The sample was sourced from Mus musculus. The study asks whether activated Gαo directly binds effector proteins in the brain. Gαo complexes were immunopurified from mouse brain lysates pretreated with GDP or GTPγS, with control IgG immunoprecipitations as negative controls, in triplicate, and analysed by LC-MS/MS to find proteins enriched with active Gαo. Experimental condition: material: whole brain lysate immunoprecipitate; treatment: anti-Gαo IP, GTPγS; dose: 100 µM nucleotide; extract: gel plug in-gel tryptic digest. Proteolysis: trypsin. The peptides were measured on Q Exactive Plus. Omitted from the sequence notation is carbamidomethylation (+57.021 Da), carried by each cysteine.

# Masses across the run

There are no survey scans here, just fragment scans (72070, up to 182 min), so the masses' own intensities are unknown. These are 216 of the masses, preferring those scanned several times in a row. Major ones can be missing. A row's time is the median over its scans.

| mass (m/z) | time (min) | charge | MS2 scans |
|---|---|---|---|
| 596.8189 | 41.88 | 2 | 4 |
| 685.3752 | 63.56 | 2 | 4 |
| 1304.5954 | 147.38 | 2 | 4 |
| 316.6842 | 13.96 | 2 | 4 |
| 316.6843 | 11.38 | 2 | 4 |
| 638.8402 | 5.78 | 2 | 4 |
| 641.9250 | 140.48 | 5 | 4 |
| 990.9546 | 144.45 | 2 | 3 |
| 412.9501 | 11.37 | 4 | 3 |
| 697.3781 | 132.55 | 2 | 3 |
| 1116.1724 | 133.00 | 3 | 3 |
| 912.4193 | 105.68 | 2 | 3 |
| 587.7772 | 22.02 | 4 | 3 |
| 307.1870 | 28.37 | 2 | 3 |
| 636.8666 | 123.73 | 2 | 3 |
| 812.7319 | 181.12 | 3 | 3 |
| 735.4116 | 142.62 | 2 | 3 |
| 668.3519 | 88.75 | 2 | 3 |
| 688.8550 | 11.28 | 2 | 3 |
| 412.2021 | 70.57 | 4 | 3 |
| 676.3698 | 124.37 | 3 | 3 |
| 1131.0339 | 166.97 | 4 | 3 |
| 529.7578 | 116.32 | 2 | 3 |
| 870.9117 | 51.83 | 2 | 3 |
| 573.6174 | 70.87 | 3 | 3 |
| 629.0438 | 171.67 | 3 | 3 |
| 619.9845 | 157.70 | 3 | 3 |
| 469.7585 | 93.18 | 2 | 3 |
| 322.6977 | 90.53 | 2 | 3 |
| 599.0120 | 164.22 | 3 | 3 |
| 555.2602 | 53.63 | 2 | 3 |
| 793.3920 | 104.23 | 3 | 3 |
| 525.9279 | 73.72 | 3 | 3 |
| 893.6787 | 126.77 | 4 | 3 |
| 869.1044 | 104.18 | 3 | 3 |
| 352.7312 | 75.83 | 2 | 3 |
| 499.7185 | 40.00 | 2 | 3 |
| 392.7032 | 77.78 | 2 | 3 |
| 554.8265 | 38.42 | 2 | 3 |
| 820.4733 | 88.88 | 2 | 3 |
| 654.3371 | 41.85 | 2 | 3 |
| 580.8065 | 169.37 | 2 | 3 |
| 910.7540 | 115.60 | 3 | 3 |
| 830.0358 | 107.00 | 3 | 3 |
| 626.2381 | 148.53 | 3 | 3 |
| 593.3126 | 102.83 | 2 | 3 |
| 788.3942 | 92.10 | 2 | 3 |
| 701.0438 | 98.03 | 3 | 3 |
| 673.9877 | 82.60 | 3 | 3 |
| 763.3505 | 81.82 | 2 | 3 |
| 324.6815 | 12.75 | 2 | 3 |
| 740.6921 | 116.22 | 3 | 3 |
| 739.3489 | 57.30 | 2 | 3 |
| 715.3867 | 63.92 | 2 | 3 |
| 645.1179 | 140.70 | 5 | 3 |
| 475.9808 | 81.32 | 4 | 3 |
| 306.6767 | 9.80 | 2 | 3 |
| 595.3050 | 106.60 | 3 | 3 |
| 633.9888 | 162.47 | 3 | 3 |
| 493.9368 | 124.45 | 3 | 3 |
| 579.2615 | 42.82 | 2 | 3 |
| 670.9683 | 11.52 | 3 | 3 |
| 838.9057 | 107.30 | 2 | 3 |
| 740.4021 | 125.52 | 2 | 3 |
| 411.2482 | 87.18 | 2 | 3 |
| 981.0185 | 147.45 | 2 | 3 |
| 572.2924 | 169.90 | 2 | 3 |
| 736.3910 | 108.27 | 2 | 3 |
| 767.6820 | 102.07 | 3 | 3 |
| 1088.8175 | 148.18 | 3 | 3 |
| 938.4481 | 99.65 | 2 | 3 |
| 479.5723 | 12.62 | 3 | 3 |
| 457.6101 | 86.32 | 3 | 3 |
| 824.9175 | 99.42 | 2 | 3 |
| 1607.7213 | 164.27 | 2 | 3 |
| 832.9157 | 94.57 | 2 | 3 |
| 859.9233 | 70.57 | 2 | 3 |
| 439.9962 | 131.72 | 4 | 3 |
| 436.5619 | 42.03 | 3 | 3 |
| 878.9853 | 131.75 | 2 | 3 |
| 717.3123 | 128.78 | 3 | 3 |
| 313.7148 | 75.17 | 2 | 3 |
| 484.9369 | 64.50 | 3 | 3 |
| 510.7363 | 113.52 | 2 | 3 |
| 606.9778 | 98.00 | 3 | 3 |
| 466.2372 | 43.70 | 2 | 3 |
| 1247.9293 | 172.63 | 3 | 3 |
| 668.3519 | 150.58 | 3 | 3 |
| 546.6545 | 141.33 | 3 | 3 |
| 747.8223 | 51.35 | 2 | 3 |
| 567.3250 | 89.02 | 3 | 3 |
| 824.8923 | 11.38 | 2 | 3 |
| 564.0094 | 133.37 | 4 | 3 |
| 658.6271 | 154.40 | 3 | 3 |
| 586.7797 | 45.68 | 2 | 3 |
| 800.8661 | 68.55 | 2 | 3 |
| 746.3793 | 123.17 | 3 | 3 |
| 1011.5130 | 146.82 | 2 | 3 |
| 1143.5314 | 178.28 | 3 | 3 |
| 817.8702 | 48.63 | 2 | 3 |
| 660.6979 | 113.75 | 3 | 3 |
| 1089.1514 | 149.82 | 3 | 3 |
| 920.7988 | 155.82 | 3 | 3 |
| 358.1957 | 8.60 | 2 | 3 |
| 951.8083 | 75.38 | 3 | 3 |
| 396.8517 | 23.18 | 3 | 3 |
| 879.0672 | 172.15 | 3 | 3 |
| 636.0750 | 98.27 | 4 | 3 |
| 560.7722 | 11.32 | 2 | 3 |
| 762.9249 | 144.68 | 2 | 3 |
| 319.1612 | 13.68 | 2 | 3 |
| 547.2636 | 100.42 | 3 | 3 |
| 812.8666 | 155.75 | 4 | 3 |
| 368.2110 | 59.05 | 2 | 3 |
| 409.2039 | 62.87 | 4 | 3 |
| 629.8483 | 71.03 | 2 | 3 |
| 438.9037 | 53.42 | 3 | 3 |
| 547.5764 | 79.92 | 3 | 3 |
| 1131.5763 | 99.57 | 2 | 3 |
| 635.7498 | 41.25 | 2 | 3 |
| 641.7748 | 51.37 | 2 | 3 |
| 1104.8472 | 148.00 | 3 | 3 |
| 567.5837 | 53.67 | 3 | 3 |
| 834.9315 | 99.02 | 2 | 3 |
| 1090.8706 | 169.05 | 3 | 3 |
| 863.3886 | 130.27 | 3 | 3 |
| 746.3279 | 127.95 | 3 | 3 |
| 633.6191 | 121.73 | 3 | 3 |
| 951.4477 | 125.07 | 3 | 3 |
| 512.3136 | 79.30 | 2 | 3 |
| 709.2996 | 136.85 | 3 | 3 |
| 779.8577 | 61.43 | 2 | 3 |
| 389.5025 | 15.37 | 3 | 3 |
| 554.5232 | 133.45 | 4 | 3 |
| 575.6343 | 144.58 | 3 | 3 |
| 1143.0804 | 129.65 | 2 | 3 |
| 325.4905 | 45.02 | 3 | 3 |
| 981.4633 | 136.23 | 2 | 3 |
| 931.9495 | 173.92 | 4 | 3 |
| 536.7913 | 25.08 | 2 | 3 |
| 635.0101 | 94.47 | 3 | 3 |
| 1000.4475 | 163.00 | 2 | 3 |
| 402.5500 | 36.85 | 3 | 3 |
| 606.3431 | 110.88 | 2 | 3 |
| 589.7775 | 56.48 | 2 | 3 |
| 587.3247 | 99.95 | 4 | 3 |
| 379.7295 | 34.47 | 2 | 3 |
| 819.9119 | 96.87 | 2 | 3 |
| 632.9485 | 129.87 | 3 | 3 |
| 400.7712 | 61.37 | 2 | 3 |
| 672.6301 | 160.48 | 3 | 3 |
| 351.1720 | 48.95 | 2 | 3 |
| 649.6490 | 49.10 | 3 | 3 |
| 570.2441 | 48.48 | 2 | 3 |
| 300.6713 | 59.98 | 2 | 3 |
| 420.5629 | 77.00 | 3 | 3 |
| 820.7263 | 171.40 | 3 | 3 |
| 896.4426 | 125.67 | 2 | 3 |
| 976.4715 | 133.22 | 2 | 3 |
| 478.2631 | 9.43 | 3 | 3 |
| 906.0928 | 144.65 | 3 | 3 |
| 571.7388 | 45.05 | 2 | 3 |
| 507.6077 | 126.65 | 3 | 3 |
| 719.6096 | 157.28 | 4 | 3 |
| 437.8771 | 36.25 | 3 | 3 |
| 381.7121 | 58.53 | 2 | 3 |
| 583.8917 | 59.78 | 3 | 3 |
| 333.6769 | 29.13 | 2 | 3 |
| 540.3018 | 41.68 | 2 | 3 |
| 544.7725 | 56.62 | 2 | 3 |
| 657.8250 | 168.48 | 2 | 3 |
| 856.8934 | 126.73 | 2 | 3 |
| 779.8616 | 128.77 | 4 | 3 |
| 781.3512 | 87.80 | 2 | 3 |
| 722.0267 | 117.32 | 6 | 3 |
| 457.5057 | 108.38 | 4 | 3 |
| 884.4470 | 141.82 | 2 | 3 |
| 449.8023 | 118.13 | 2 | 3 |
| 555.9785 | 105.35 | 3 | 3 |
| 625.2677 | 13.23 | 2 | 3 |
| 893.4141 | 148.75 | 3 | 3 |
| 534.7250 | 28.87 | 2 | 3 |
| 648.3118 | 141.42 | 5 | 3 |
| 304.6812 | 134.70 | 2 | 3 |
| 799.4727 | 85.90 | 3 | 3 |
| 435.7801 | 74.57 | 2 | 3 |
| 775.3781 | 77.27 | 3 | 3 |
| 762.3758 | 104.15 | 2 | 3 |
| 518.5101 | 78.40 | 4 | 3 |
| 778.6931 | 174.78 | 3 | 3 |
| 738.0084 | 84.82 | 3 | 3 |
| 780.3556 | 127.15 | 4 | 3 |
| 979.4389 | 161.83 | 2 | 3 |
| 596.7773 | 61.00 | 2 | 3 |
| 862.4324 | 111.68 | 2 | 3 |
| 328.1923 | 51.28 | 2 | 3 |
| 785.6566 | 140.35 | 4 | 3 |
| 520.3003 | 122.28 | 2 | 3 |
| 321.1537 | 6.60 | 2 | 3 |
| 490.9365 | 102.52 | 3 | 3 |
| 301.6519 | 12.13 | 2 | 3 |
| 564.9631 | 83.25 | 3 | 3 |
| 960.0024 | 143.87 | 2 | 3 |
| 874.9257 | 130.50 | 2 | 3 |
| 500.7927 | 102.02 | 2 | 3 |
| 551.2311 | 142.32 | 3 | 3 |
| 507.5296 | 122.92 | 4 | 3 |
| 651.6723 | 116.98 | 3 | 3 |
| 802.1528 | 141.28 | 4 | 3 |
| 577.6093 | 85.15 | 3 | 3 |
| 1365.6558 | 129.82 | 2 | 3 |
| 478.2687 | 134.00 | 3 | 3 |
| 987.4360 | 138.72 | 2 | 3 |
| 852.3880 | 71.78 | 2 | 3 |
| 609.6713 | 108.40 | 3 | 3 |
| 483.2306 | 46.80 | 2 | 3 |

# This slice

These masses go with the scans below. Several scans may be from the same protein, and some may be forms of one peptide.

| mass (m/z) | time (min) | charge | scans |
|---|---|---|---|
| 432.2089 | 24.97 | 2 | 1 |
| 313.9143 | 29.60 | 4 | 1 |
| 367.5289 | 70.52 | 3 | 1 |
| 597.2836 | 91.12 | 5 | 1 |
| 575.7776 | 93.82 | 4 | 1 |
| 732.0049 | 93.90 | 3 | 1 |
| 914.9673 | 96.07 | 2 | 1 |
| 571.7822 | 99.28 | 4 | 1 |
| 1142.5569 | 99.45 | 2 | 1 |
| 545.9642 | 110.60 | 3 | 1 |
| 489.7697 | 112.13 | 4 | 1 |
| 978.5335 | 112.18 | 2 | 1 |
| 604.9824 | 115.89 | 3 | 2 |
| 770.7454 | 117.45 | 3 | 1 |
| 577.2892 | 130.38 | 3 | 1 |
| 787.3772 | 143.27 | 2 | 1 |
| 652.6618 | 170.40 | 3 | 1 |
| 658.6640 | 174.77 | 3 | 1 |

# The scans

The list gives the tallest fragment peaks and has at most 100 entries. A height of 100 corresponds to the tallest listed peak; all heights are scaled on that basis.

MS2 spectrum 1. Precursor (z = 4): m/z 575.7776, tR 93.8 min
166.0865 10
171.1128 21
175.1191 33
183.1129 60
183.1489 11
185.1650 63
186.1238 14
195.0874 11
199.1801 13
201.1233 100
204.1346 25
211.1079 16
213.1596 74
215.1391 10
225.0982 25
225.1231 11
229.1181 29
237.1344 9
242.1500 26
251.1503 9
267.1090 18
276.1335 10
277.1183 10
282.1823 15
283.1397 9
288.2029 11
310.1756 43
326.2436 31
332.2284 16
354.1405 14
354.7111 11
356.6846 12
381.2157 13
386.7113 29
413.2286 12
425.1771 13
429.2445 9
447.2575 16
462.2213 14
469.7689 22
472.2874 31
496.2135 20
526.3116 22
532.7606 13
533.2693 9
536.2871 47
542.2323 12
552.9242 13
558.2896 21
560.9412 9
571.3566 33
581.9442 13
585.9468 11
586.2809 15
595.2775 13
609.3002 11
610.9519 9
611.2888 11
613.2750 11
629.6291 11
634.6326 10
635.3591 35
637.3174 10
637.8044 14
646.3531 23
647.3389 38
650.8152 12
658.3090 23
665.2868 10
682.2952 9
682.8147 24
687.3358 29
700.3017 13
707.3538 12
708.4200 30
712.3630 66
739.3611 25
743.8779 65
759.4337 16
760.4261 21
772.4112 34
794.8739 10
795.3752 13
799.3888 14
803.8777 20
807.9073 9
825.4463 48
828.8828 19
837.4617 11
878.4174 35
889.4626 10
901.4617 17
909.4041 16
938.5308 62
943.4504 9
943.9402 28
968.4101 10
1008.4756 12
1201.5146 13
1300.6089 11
Top hit: EVVAASHELGQDYEHVTM[Oxidation]LR
How sure: confident
Source protein: Spectrin beta chain (Sptbn2, Q68FG2)
Fragment assignments:
a2	201.1233
y4	536.2871
b3-H2O	310.1756
y5	635.3591
y6	772.4112
y5-CH4SO	571.3566
y1	175.1191
y4-CH4SO	472.2874
y6-CH4SO	708.4200
y6^2	386.7113
b2	229.1181
VAA internal	242.1500
y12^2	739.3611
y11^2	682.8147
y17^3	658.3090
y13^2	803.8777
y7	901.4617
b2-H2O	211.1079
SHE internal	354.1405
y8^2	532.7606
ASHE internal	425.1771
y14^3	581.9442
b4-H2O	381.2157
y13-NH3^2	795.3752
y11-CH4SO^2	650.8152
y7-CH4SO	837.4617
y2	288.2029
y15^3 13C	611.2888
y6-CH4SO^2	354.7111
y16^3	634.6326
y13-H2O^2	794.8739
y15^3	610.9519

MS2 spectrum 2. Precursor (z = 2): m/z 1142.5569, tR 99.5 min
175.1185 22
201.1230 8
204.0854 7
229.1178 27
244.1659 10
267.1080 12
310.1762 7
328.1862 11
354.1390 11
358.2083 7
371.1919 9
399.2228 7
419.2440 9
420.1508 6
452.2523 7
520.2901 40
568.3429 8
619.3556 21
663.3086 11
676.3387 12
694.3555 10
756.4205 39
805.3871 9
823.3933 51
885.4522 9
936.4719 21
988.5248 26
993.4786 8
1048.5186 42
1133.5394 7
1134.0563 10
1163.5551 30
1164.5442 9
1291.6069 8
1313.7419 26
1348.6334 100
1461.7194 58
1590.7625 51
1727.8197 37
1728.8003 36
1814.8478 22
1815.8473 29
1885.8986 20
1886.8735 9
Compared with scan 1, this peptide measures about 15.98 Da lighter. Shared peaks include scan 1's b2 and y1. Moved by the same mass: that scan's y6 to 756.4205.
Top hit: EVVAASHELGQDYEHVTMLR
How sure: confident
Source protein: Spectrin beta chain (Sptbn2, Q68FG2)
Fragment assignments:
y11	1348.6334
y12	1461.7194
b8	823.3933
y13	1590.7625
y8	1048.5186
y4	520.2901
y6	756.4205
y14	1727.8197
y9	1163.5551
y15 13C	1815.8473
b2	229.1178
y1	175.1185
y15	1814.8478
y5	619.3556
b9	936.4719
y16	1885.8986
HE internal	267.1080
b7-H2O	676.3387
b3	328.1862
SHE internal	354.1390
b7	694.3555
p-NH3^2	1134.0563
b8-H2O	805.3871
y3	419.2440
y7	885.4522
y10	1291.6069
a2	201.1230
b4	399.2228
b3-H2O	310.1762
p-H2O^2	1133.5394
b5-H2O	452.2523

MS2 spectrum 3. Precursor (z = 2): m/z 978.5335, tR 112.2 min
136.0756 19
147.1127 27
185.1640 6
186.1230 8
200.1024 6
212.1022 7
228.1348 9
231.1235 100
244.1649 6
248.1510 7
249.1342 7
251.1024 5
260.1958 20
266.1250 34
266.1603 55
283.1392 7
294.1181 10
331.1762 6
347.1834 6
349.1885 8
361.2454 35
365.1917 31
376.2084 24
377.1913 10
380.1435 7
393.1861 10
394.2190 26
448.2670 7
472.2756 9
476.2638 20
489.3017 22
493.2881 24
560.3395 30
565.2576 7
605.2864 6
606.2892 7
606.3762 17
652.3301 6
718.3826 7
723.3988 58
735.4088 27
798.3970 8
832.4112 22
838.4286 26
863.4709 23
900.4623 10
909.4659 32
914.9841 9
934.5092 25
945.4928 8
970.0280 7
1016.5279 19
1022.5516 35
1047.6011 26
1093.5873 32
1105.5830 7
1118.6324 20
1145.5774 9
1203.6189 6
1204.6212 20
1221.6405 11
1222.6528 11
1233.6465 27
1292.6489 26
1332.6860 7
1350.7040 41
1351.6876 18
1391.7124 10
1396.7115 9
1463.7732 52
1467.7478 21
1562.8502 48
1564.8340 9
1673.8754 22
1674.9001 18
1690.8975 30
Top hit: KHQVLEQALADYAQTIK
How sure: confident
Source protein: Spectrin beta chain (Sptbn2, Q68FG2)
Fragment assignments:
y6	723.3988
b2	266.1603
y13	1463.7732
y14	1562.8502
y12	1350.7040
y3	361.2454
y9	1022.5516
HQ internal	266.1250
y8	909.4659
y10	1093.5873
HQV internal	365.1917
y15	1690.8975
y5	560.3395
y1	147.1127
b6	735.4088
b11	1233.6465
b9	1047.6011
b3	394.2190
y7	838.4286
b8	934.5092
b3-H2O	376.2084
b4	493.2881
b7	863.4709
y15-NH3	1673.8754
y4	489.3017
b13	1467.7478
b4-NH3	476.2638
b10	1118.6324
y2	260.1958
y11-NH3	1204.6212
Imm-Y	136.0756
b5	606.3762
y11 13C	1222.6528
y11	1221.6405
b3-NH3	377.1913
QV internal	228.1348
y4-NH3	472.2756
b12	1396.7115
b2-H2O	248.1510
p-NH3^2	970.0280
y12-H2O	1332.6860
b6-NH3	718.3826
b2-NH3	249.1342
y11-H2O	1203.6189
QA internal	200.1024

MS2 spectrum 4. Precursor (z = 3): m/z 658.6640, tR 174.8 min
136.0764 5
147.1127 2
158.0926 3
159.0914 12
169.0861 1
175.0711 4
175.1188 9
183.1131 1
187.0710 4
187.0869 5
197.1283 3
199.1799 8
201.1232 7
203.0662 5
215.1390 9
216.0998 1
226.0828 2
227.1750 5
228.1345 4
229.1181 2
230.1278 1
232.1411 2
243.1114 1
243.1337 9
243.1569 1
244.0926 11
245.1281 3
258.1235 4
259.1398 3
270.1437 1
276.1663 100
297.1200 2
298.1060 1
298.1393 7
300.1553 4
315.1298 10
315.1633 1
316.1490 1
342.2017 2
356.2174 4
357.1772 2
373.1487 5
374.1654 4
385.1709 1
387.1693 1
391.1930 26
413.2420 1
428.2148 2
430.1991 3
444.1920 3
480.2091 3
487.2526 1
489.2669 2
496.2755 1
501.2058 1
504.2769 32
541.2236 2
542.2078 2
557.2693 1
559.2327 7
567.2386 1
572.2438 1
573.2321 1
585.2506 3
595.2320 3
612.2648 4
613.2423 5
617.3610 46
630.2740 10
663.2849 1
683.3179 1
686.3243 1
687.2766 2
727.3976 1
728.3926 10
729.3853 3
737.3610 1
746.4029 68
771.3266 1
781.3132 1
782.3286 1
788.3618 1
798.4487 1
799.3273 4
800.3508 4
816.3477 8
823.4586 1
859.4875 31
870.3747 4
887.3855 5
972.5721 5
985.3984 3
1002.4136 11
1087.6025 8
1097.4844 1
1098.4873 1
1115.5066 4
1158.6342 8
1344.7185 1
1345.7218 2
Top hit: DSLNEAWADLLELLDTR
How sure: confident
Source protein: Spectrin beta chain (Sptbn2, Q68FG2)
Fragment assignments:
y2	276.1663
y6	746.4029
y5	617.3610
y4	504.2769
y7	859.4875
y3	391.1930
Imm-W	159.0914
NE internal	244.0926
b9	1002.4136
NEA internal	315.1298
y6-H2O	728.3926
b6	630.2740
y1	175.1188
LE internal	243.1337
LE-CO internal	215.1390
LL-CO internal	199.1799
y10	1158.6342
y9	1087.6025
b7	816.3477
b5	559.2327
b3-H2O	298.1393
SL internal	201.1232
b6-NH3	613.2423
WAD internal	373.1487
b2	203.0662
y8	972.5721
b8	887.3855
LL internal	227.1750
a2	175.0711
b6-H2O	612.2648
b10	1115.5066
LN internal	228.1345
AD internal	187.0710
AW internal	258.1235
y3-NH3	374.1654
LLE internal	356.2174
b7-NH3	799.3273
ADL internal	300.1553
y2-NH3	259.1398
y1-NH3	158.0926
NE-H2O internal	226.0828
DLL internal	342.2017
b5-NH3	542.2078
DL internal	229.1181
NEA-H2O internal	297.1200
LNE internal	357.1772
y11 13C	1345.7218
b5-H2O	541.2236
LNEA internal	428.2148
SL-H2O internal	183.1131
SLN internal	315.1633
AW-CO internal	230.1278
b10-H2O 13C	1098.4873
a7	788.3618
y4-NH3	487.2526
y11	1344.7185
b3	316.1490
NE-CO internal	216.0998
b10-H2O	1097.4844
ADLL internal	413.2420
NEAW internal	501.2058

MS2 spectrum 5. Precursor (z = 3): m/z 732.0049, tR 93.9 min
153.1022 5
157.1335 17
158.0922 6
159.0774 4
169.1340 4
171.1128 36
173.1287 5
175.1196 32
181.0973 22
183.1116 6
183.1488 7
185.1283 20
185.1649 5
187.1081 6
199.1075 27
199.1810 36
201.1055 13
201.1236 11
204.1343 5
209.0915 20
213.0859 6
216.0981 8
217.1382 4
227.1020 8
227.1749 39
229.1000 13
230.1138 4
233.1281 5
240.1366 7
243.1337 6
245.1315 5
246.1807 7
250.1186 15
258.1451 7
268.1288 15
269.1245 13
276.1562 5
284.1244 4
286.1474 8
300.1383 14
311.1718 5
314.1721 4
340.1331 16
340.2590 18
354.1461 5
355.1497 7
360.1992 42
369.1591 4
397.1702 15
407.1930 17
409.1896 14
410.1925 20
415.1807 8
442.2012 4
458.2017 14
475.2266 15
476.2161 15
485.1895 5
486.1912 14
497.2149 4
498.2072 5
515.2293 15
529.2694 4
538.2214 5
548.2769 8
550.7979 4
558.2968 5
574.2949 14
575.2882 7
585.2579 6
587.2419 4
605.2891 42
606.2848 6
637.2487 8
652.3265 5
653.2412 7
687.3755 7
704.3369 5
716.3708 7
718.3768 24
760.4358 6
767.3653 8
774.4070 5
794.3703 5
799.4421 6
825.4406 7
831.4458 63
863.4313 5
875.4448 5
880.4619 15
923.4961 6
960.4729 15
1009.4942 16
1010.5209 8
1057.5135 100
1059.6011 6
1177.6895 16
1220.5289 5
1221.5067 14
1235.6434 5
Top hit: [Gln->pyro-Glu]-QPPTSEPMASQPEGSLVDGQR
How sure: confident
Source protein: Spectrin beta chain (Sptbn2, Q68FG2)
Fragment assignments:
y10	1057.5135
y8	831.4458
y3	360.1992
y1	175.1196
a2	181.0973
b2	209.0915
b4	407.1930
y4	475.2266
b5-H2O	476.2161
y9	960.4729
PMASQ internal	515.2293
y4-NH3	458.2017
y5	574.2949
PMA internal	300.1383
PTSE internal	415.1807
y2-NH3	286.1474
GSL-H2O internal	240.1366
y6	687.3755
GSL internal	258.1451
y1-NH3	158.0922
y7	774.4070
y10^2	529.2694
PEG internal	284.1244

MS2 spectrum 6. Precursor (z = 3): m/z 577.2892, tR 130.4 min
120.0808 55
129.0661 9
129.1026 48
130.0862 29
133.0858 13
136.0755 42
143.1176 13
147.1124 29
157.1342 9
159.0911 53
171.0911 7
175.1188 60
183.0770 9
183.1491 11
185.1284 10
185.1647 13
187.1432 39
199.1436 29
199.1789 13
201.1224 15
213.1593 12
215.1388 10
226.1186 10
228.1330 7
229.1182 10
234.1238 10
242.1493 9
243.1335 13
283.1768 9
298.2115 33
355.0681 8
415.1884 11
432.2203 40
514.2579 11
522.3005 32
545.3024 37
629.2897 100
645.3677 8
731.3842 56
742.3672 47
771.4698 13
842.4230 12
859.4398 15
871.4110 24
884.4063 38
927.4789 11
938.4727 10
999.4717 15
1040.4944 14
Top hit: RELDDLEQWIQER
How sure: confident
Source protein: Spectrin beta chain (Sptbn2, Q68FG2)
Fragment assignments:
b5	629.2897
y1	175.1188
y5	731.3842
Imm-W	159.0911
b6	742.3672
y3	432.2203
y4	545.3024
b7	871.4110
b8	999.4717
y6	859.4398
LD-CO internal	201.1224
EL internal	243.1335
y6-NH3	842.4230
y3-NH3	415.1884
b4	514.2579
EL-CO internal	215.1388
LD internal	229.1182
IQ internal	242.1493

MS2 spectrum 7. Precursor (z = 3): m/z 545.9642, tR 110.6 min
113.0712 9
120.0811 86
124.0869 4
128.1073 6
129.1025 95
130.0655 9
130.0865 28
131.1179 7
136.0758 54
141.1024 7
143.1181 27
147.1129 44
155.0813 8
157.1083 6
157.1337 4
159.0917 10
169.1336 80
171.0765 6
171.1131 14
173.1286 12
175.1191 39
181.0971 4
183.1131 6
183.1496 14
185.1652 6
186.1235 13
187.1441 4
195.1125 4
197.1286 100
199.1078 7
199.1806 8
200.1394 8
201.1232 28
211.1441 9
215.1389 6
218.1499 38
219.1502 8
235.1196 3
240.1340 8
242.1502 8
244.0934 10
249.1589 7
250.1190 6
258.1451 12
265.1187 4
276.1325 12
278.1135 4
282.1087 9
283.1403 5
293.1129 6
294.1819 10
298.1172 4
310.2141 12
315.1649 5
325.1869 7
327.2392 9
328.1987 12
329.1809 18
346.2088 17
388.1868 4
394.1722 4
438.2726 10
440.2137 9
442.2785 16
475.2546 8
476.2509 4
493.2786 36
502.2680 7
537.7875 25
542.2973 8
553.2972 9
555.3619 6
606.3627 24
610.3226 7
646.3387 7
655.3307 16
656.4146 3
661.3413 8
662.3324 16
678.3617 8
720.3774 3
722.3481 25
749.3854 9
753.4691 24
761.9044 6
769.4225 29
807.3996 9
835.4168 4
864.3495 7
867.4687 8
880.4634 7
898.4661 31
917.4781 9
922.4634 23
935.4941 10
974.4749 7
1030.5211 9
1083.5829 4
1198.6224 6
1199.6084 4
Top hit: [Delta:H(2)C(2)]-LGLQDGKEYLFQAK
How sure: fairly confident
Source protein: Spectrin beta chain (Sptbn2, Q68FG2)
Fragment assignments:
b2	197.1286
y1-H2O	129.1025
Imm-F	120.0811
a2	169.1336
Imm-Y	136.0758
y1	147.1129
y2	218.1499
y4	493.2786
y7	898.4661
y6	769.4225
y1-NH3	130.0865
y2-NH3	201.1232
GL-CO internal	143.1181
y5	606.3627
y3-NH3	329.1809
y3	346.2088
y11-NH3^2	655.3307
GL internal	171.1131
GK internal	186.1235
FQ internal	276.1325
KE internal	258.1451
b3	310.2141
y3-H2O	328.1987
b4	438.2726
QD internal	244.0934
b5	553.2972
b9	1030.5211
KE-H2O internal	240.1340
y2-H2O	200.1394
y9^2	542.2973
b8	867.4687
LQ internal	242.1502
y7-H2O	880.4634
b6	610.3226
y10	1198.6224
EY internal	293.1129
GKE internal	315.1649
y4-NH3	476.2509
EY-CO internal	265.1187
y9	1083.5829
y12^2	720.3774

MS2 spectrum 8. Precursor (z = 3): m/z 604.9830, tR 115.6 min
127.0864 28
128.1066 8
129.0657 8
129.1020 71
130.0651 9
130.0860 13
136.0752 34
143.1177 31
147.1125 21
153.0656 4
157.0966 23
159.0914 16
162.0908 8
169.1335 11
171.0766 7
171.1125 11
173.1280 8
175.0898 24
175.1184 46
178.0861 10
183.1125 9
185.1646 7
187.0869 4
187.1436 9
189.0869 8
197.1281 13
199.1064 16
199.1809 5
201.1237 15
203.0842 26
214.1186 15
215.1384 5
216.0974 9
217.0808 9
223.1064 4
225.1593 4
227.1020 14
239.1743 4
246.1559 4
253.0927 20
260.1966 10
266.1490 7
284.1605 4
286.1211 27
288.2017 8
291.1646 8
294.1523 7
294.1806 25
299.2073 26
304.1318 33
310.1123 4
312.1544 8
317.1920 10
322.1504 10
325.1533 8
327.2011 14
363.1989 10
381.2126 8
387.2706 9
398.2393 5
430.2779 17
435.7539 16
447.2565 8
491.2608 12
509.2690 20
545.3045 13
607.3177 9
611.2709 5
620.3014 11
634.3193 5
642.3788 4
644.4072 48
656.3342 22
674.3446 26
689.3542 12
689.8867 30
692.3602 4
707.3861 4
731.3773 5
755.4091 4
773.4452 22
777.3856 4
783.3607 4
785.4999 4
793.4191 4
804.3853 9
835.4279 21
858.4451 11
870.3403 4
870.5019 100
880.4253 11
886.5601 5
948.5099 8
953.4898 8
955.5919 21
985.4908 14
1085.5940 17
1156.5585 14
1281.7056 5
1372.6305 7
Top hit: AMTMPPVSQPEGSIVLR
How sure: confident
Source protein: Spectrin beta chain (Sptbn2, Q68FG2)
Fragment assignments:
y8	870.5019
y6	644.4072
y1	175.1184
b3	304.1318
y13^2	689.8867
b3-H2O	286.1211
b2	203.0842
PPV internal	294.1806
a2	175.0898
y7	773.4452
PPVSQ internal	509.2690
y10	1085.5940
y8^2	435.7539
y3	387.2706
PPVS internal	381.2126
y2	288.2017
PVS-H2O internal	266.1490
b6-H2O	611.2709
y12	1281.7056
y14^2	755.4091
PVS internal	284.1605

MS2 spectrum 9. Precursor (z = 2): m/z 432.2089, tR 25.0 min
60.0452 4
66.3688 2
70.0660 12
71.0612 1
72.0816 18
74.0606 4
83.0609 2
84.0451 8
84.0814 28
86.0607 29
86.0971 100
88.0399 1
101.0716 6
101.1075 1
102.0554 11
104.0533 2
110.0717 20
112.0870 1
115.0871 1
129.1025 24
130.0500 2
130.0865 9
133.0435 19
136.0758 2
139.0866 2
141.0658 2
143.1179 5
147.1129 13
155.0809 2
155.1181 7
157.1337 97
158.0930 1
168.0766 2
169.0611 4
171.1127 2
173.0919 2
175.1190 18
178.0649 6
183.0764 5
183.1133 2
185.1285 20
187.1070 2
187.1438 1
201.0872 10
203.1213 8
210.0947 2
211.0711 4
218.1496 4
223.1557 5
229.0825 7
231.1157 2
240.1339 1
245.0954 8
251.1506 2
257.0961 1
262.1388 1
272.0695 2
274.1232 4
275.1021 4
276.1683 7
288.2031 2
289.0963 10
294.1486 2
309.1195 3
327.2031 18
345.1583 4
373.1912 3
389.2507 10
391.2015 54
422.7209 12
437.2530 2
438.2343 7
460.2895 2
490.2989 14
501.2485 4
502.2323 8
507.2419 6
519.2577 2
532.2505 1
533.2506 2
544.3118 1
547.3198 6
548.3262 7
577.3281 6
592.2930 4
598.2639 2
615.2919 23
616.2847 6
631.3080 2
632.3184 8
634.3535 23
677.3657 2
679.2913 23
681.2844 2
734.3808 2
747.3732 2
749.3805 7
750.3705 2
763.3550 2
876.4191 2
Top hit: ALCQPM[Oxidation]K
How sure: confident
Source protein: Spectrin beta chain (Sptbn2, Q68FG2)
Fragment assignments:
Imm-L/I	86.0971
a2	157.1337
y3	391.2015
Imm-K-NH3	84.0814
y1-H2O	129.1025
y5	679.2913
y5-CH4SO	615.2919
b2	185.1285
Imm-C(cam)	133.0435
y3-CH4SO	327.2031
y1	147.1129
Imm-P	70.0660
y1-NH3	130.0865
Imm-Q-NH3	84.0451
y4-NH3	502.2323
Imm-Q	101.0716
b3	345.1583
y4-H2O	501.2485
y3-H2O	373.1912
y2	294.1486
Imm-M	104.0533
y4	519.2577
Imm-K	101.1075

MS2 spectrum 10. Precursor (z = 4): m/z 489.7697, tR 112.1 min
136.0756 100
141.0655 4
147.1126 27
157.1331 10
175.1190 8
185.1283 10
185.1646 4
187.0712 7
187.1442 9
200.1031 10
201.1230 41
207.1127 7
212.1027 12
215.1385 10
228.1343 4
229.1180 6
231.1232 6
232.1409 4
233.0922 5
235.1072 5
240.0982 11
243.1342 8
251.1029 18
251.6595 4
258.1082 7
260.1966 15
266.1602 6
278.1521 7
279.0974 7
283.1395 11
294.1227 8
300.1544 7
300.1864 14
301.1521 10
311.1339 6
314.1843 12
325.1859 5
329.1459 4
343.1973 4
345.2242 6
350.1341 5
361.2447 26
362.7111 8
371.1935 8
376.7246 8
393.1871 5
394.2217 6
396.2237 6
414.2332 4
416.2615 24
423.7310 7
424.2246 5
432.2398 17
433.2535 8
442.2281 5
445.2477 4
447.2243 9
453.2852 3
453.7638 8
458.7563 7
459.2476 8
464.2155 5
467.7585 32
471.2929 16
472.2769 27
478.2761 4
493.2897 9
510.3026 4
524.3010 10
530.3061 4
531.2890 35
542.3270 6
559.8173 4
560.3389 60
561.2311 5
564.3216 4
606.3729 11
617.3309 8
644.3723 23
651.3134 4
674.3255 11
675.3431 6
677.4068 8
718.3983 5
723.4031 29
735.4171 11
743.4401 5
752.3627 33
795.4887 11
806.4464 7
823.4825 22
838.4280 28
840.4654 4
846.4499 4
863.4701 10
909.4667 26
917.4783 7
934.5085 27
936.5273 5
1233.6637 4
Same neutral mass as scan 3, in a different charge state and at about the same time. Shared peaks include that scan's b11, y1, y2, y3, y5, y6, y7 and y8.
Top hit: KHQVLEQALADYAQTIK
How sure: confident
Source protein: Spectrin beta chain (Sptbn2, Q68FG2)
Fragment assignments:
Imm-Y	136.0756
y5	560.3389
b8^2	467.7585
y6	723.4031
y7	838.4280
y4-NH3	472.2769
y1	147.1126
b8	934.5085
y3	361.2447
y8	909.4667
DY-CO internal	251.1029
b7^2	432.2398
y4-H2O	471.2929
y2	260.1966
b5	606.3729
AQT-H2O internal	283.1395
EQ-H2O internal	240.0982
b6	735.4171
QA internal	200.1031
AL internal	185.1283
b9^2	524.3010
AL-CO internal	157.1331
b7	863.4701
TI internal	215.1385
AQT internal	301.1521
TI-CO internal	187.1442
b4	493.2897
b8-NH3^2	459.2476
b11^2	617.3309
LEQ internal	371.1935
LE internal	243.1342
b8-NH3	917.4783
EQ internal	258.1082
LAD internal	300.1544
b8-H2O^2	458.7563
AD internal	187.0712
b7-NH3^2	423.7310
DY internal	279.0974
YA-CO internal	207.1127
b3	394.2217
EQA-H2O internal	311.1339
b2	266.1602
y5-H2O	542.3270
ADY internal	350.1341
YAQT internal	464.2155
YA internal	235.1072
LEQA internal	442.2281
QTI-H2O internal	325.1859
b11	1233.6637
QTI internal	343.1973
AQTI internal	414.2332
QV internal	228.1343
EQA internal	329.1459
b10^2	559.8173
b7-NH3	846.4499
HQVL internal	478.2761

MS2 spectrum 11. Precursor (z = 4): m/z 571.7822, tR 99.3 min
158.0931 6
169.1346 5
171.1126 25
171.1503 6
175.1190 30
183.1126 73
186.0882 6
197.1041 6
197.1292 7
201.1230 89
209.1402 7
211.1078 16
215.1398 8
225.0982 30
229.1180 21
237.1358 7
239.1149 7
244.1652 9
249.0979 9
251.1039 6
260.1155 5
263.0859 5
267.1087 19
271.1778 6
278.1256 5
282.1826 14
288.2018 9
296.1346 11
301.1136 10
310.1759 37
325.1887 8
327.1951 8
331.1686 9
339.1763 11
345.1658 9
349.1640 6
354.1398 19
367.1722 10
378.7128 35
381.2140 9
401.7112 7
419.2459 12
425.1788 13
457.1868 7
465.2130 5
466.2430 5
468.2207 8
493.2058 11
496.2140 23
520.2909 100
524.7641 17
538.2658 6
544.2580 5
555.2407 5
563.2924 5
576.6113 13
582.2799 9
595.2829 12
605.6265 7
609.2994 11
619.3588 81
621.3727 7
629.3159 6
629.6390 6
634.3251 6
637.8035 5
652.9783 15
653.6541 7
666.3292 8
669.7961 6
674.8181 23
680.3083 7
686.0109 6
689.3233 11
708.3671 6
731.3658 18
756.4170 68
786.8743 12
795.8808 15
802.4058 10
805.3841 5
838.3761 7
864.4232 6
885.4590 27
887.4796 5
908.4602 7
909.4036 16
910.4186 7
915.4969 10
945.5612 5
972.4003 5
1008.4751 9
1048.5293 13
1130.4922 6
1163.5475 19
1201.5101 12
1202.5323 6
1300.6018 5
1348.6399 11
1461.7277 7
Same neutral mass as scan 2, in a different charge state and at about the same time. Shared peaks include scan 2's y4, y5, y6, y7, y8, y9, y11 and y12.
Top hit: EVVAASHELGQDYEHVTMLR
How sure: confident
Source protein: Spectrin beta chain (Sptbn2, Q68FG2)
Fragment assignments:
y4	520.2909
a2	201.1230
y5	619.3588
y6	756.4170
b3-H2O	310.1759
y6^2	378.7128
SH internal	225.0982
y1	175.1190
y7	885.4590
VA internal	171.1126
y11^2	674.8181
b2	229.1180
HE internal	267.1087
SHE internal	354.1398
y9	1163.5475
y12^2	731.3658
y8^2	524.7641
b2-H2O	211.1078
y13^2	795.8808
y17^3	652.9783
y14^3	576.6113
y8	1048.5293
ASHE internal	425.1788
y3	419.2459
y13-H2O^2	786.8743
y11	1348.6399
ASH internal	296.1346
AASH internal	367.1722
GQD internal	301.1136
b4-H2O	381.2140
HE-H2O internal	249.0979
y2	288.2018
y9^2	582.2799
HE-CO internal	239.1149
y15^3	605.6265
HV-CO internal	209.1402
y12	1461.7277
HV internal	237.1358
y14^2	864.4232
SH-CO internal	197.1041
y1-NH3	158.0931
y18^3	686.0109
y2-NH3	271.1778
GQ internal	186.0882
ASH-H2O internal	278.1256
y10-NH3^2	637.8035
b8-H2O	805.3841

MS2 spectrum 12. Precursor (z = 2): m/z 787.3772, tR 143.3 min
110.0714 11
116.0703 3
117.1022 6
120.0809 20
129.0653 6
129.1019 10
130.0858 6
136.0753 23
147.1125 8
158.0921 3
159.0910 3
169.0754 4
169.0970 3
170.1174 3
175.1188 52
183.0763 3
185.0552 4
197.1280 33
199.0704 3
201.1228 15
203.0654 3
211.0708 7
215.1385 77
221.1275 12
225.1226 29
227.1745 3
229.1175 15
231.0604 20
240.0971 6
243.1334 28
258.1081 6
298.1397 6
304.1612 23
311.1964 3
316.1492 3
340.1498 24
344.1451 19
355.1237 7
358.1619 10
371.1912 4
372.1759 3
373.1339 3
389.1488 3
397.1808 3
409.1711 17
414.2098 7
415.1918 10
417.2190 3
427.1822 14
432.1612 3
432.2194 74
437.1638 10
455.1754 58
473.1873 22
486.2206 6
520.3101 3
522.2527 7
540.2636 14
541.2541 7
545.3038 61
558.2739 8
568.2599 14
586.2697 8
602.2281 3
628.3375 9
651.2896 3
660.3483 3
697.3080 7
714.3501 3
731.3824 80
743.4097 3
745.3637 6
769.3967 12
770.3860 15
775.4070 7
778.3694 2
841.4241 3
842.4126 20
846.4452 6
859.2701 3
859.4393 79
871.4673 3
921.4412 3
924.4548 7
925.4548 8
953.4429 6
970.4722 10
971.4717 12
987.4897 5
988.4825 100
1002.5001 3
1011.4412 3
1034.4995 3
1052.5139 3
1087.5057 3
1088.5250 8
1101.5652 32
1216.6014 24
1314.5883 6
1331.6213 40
Compared with scan 6, this peptide measures about 156.11 Da lighter. The peaks in common include scan 6's y1, y3, y4, y5 and y6. Shifted by that mass: that scan's b4 to 358.1619 (b3 here), b5 to 473.1873 (b4 here), b6 to 586.2697 (b5 here).
Top hit: ELDDLEQWIQER
How sure: confident
Source protein: Spectrin beta chain (Sptbn2, Q68FG2)
Fragment assignments:
y7	988.4825
y5	731.3824
y6	859.4393
a2	215.1385
y3	432.2194
y4	545.3038
b4-H2O	455.1754
y1	175.1188
y10	1331.6213
y8	1101.5652
b2-H2O	225.1226
b2	243.1334
y9	1216.6014
b3-H2O	340.1498
y2	304.1612
b4	473.1873
y6-NH3	842.4126
DD internal	231.0604
LDD internal	344.1451
LD-CO internal	201.1228
LD internal	229.1175
b5-H2O	568.2599
y7-H2O 13C	971.4717
b3	358.1619
y7-H2O	970.4722
y3-NH3	415.1918
a5	558.2739
b5	586.2697
b6-H2O	697.3080
y3-H2O	414.2098
EQ internal	258.1081
DLEQ internal	486.2206
y10-NH3	1314.5883
EQ-H2O internal	240.0971
LEQ internal	371.1912
b8-H2O	1011.4412
y6-H2O	841.4241
y5-NH3	714.3501
Imm-W	159.0910
DD-CO internal	203.0654
y1-NH3	158.0921
p-H2O^2	778.3694

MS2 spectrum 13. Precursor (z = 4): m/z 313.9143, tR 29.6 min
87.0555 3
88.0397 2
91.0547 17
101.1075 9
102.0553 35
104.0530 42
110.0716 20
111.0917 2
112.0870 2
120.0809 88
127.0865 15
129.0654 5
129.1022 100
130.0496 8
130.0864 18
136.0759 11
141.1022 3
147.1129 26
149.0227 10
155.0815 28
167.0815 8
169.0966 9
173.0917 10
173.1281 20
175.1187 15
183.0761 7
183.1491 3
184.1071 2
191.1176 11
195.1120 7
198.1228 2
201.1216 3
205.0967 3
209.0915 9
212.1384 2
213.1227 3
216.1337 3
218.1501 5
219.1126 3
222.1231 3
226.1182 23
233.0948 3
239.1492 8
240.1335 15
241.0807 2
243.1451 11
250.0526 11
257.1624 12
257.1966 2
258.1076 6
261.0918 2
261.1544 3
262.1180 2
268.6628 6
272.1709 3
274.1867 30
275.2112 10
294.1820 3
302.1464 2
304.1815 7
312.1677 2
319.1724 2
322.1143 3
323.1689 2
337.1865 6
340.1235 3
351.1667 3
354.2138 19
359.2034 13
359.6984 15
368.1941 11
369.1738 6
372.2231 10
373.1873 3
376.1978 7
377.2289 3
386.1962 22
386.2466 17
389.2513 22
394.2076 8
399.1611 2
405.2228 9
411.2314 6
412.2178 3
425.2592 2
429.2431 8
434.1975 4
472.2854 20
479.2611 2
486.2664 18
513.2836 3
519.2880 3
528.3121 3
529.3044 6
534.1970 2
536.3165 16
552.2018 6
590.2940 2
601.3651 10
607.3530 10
Top hit: KQEMEAFNKK
How sure: confident
Source protein: Spectrin beta chain (Sptbn2, Q68FG2)
Fragment assignments:
y1-H2O	129.1022
b2-H2O^2	120.0809
Imm-M	104.0530
Imm-E	102.0553
y1	147.1129
y3	389.2513
b3	386.1962
y1-NH3	130.0864
y4	536.3165
y6-H2O^2	359.6984
b2-NH3	240.1335
b2	257.1624
b3-H2O	368.1941
y2	275.2112
y3-NH3	372.2231
y5	607.3530
a1	101.1075
b2-H2O	239.1492
y5^2	304.1815
b3-NH3	369.1738
y4^2	268.6628
y4-NH3	519.2880
Imm-N	87.0555
y2-H2O	257.1966

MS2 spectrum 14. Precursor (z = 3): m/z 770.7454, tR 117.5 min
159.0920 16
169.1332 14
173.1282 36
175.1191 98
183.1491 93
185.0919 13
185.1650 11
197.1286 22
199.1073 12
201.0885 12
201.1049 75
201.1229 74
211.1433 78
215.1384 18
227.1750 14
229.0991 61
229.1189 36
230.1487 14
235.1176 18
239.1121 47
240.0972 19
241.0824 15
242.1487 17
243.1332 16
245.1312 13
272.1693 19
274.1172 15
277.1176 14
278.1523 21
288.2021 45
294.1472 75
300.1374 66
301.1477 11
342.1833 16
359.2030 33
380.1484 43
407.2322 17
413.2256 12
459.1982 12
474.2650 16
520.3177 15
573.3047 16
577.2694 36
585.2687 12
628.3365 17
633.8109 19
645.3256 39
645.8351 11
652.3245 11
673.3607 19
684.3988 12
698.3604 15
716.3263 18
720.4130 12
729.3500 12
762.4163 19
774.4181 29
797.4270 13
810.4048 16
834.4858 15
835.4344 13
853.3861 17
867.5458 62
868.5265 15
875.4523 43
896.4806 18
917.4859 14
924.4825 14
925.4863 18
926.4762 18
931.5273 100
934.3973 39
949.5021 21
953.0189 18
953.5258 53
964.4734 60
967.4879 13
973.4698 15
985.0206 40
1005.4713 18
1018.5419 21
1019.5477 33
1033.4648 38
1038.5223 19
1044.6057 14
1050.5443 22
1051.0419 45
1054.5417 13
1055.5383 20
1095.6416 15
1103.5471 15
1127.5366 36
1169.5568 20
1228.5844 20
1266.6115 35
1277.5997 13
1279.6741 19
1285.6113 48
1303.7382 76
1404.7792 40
Top hit: LPMASSLEHGKDLPSVQLLM[Oxidation]K
How sure: fairly confident
Source protein: Spectrin beta chain (Sptbn2, Q68FG2)
Fragment assignments:
y8	931.5273
a2	183.1491
b2	211.1433
y2	294.1472
PMA internal	300.1374
y19^2 13C	1051.0419
y18^2	985.0206
b12	1266.6115
y19^2	1050.5443
y19-CH4SO^2	1018.5419
y17^2	949.5021
b12^2	633.8109
y18-CH4SO^2	953.0189
b10-H2O	1005.4713
y3	407.2322
b3	342.1833
y7	834.4858
y4	520.3177
y10-CH4SO	1095.6416
y2-NH3	277.1176
y9	1044.6057
y2-CH4SO	230.1487
y14-NH3^2	797.4270
b4	413.2256
GKD internal	301.1477

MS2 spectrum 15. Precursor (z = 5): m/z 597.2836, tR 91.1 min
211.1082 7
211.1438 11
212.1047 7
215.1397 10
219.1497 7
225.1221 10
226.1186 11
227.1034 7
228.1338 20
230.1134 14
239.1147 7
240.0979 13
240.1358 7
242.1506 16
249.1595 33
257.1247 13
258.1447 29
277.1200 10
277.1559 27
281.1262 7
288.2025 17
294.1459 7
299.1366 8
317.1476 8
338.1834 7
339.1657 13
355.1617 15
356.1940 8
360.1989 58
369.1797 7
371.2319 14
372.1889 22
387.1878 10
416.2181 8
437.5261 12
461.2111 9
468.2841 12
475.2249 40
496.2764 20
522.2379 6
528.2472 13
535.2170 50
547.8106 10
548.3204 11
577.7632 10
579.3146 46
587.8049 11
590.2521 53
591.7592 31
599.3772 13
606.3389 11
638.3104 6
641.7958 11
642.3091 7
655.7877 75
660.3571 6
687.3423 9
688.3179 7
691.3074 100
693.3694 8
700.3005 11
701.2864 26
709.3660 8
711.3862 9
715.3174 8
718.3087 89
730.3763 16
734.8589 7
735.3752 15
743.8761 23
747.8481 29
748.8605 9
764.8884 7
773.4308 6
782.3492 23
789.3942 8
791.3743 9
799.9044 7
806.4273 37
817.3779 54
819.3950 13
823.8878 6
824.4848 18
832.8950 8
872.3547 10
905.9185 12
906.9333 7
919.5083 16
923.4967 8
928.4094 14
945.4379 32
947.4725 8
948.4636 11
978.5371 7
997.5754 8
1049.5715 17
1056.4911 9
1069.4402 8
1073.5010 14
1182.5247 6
Top hit: RHCAYEHDIQALSTQVQQVQDDGQR
How sure: confident
Source protein: Spectrin beta chain (Sptbn2, Q68FG2)
Fragment assignments:
b11^2	691.3074
y6	718.3087
b10^2	655.7877
y3	360.1989
y7	817.3779
y5	590.2521
b8^2	535.2170
y4	475.2249
y8	945.4379
b9^2	591.7592
b12^2	747.8481
y6-NH3	701.2864
QV internal	228.1338
IQ internal	242.1506
y9	1073.5010
y8-NH3	928.4094
TQ internal	230.1134
QQ internal	257.1247
y9-H2O^2	528.2472
b10^3	437.5261
b15^2	905.9185
y6-H2O	700.3005
b11^3	461.2111
QVQ internal	356.1940
STQ-H2O internal	299.1366
STQ internal	317.1476
TQ-H2O internal	212.1047
y11-NH3^2	642.3091

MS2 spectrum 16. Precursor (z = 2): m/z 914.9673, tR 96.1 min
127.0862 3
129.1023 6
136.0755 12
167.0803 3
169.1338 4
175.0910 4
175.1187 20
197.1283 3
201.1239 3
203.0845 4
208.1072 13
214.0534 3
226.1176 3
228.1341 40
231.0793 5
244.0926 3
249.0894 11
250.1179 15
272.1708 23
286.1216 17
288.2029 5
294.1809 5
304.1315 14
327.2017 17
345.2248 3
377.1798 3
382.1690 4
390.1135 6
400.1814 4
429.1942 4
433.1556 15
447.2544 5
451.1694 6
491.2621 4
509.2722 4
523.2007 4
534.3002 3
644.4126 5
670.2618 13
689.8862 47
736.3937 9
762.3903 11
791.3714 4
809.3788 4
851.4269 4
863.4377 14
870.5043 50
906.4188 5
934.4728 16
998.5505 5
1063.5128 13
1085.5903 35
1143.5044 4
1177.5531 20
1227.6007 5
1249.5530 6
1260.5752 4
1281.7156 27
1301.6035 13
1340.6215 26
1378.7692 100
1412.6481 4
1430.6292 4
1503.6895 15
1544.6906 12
Relative to scan 8, this peptide measures about 15.99 Da heavier. Recurring here: that scan's b3, y1, y2, y6, y8, y10, y12 and y13^2.
Top hit: AMTM[Oxidation]PPVSQPEGSIVLR
How sure: confident
Source protein: Spectrin beta chain (Sptbn2, Q68FG2)
Fragment assignments:
y13	1378.7692
y8	870.5043
y13^2	689.8862
y10	1085.5903
y12	1281.7156
y1	175.1187
b3-H2O	286.1216
b4-H2O	433.1556
b3	304.1315
TM[Oxidation] internal	249.0894
b4	451.1694
y6	644.4126
PPV internal	294.1809
TM[Oxidation]-H2O internal	231.0793
y2	288.2029
PPVSQ internal	509.2722
b2	203.0845
a2	175.0910
PV-CO internal	169.1338
y10-H2O^2	534.3002
QP internal	226.1176
PV internal	197.1283
SI internal	201.1239

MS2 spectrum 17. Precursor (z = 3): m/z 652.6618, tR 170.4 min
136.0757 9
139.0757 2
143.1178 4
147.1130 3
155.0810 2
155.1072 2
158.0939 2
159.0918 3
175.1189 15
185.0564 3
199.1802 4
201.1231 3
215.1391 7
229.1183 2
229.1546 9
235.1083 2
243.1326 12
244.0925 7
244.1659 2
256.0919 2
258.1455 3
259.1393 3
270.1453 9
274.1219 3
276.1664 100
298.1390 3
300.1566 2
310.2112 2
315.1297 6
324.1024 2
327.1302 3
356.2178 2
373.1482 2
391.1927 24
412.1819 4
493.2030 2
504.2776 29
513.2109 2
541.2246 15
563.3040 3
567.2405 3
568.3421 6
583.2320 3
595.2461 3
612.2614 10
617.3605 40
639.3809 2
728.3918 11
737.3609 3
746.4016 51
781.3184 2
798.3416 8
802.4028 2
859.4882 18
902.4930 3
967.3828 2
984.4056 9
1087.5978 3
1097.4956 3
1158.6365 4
Top hit: D[Dehydrated]SLNEAWADLLELLDTR
How sure: tentative
Competing matches: DS[Dehydrated]LNEAWADLLELLDTR, tentative; DSLNE[Dehydrated]AWADLLELLDTR, doubtful
Source protein: Spectrin beta chain (Sptbn2, Q68FG2)
Fragment assignments, taking the likeliest candidate:
y2	276.1664
y6	746.4016
y5	617.3605
y4	504.2776
y3	391.1927
y7	859.4882
y1	175.1189
b5	541.2246
LE internal	243.1326
y6-H2O	728.3918
b6	612.2614
a3	270.1453
b9	984.4056
b7	798.3416
NE internal	244.0925
LE-CO internal	215.1391
NEA internal	315.1297
y10	1158.6365
b4	412.1819
y2-NH3	259.1393
SL internal	201.1231
Imm-W	159.0918
y9	1087.5978
b10	1097.4956
b3	298.1390
b2	185.0564
b9-NH3	967.3828
b7-NH3	781.3184
DL internal	229.1183
y1-NH3	158.0939
ADL internal	300.1566
LLE internal	356.2178
WAD internal	373.1482

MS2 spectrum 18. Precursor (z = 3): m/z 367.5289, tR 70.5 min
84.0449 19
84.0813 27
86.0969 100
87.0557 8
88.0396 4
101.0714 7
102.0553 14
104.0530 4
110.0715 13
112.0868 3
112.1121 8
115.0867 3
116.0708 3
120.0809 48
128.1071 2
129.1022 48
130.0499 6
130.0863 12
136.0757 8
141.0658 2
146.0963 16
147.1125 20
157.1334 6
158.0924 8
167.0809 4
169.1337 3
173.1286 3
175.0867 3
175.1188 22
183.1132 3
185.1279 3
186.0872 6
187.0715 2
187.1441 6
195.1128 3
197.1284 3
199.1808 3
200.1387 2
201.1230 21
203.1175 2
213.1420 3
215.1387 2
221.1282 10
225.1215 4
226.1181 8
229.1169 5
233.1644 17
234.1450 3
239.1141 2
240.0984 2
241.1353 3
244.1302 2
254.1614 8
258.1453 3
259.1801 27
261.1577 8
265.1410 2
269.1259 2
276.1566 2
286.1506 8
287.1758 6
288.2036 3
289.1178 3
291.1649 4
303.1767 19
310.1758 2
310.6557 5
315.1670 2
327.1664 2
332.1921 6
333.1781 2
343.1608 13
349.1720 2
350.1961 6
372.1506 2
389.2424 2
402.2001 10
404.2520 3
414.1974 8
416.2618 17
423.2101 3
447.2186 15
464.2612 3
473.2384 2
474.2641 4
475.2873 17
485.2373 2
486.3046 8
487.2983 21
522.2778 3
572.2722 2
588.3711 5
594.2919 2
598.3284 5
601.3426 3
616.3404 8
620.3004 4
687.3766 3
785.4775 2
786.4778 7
Top hit: DLNAAEALQR
How sure: confident
Source protein: Spectrin beta chain (Sptbn2, Q68FG2)
Fragment assignments:
Imm-L/I	86.0969
y1	175.1188
y4	487.2983
a2	201.1230
y2	303.1767
Imm-E-H2O	84.0449
y3	416.2618
Imm-E	102.0553
b3	343.1608
y1-NH3	158.0924
y2-NH3	286.1506
Imm-N	87.0557
b4	414.1974
y5	616.3404
Imm-Q	101.0714
b2	229.1169
y5-H2O	598.3284
a1	88.0396
Imm-R-NH3	112.0868
y6	687.3766
b5	485.2373
a3	315.1670

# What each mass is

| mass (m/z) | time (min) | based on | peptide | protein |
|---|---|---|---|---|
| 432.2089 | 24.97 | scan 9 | ALCQPM[Oxidation]K | Sptbn2 |
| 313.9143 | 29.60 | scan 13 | KQEMEAFNKK | Sptbn2 |
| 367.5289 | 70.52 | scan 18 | DLNAAEALQR | Sptbn2 |
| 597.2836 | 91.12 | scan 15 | RHCAYEHDIQALSTQVQQVQDDGQR | Sptbn2 |
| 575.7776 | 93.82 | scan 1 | EVVAASHELGQDYEHVTM[Oxidation]LR | Sptbn2 |
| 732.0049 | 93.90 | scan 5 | [Gln->pyro-Glu]-QPPTSEPMASQPEGSLVDGQR | Sptbn2 |
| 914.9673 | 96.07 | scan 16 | AMTM[Oxidation]PPVSQPEGSIVLR | Sptbn2 |
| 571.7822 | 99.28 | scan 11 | EVVAASHELGQDYEHVTMLR | Sptbn2 |
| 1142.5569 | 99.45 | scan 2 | EVVAASHELGQDYEHVTMLR | Sptbn2 |
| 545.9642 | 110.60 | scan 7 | [Delta:H(2)C(2)]-LGLQDGKEYLFQAK | Sptbn2 |
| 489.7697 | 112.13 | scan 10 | KHQVLEQALADYAQTIK | Sptbn2 |
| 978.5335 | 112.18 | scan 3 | KHQVLEQALADYAQTIK | Sptbn2 |
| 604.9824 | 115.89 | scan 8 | AMTMPPVSQPEGSIVLR | Sptbn2 |
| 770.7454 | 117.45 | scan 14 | LPMASSLEHGKDLPSVQLLM[Oxidation]K | Sptbn2 |
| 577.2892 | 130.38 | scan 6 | RELDDLEQWIQER | Sptbn2 |
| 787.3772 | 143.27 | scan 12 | ELDDLEQWIQER | Sptbn2 |
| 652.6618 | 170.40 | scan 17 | D[Dehydrated]SLNEAWADLLELLDTR (site uncertain) | Sptbn2 |
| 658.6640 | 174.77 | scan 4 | DSLNEAWADLLELLDTR | Sptbn2 |

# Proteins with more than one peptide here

- Scans 1, 2, 3, 4, 5, 6, 7, 8, 9, 10, 11, 12, 13, 14, 15, 16, 17 and 18: 13 peptides of Spectrin beta chain (Sptbn2, Q68FG2). These scans cover residues 1472-1478, 1508-1528, 1629-1645, 1701-1733, 1777-1793, 1831-1865, 2097-2117, 2228-2237, 2298-2311 and 2352-2368 of its 2388 residues.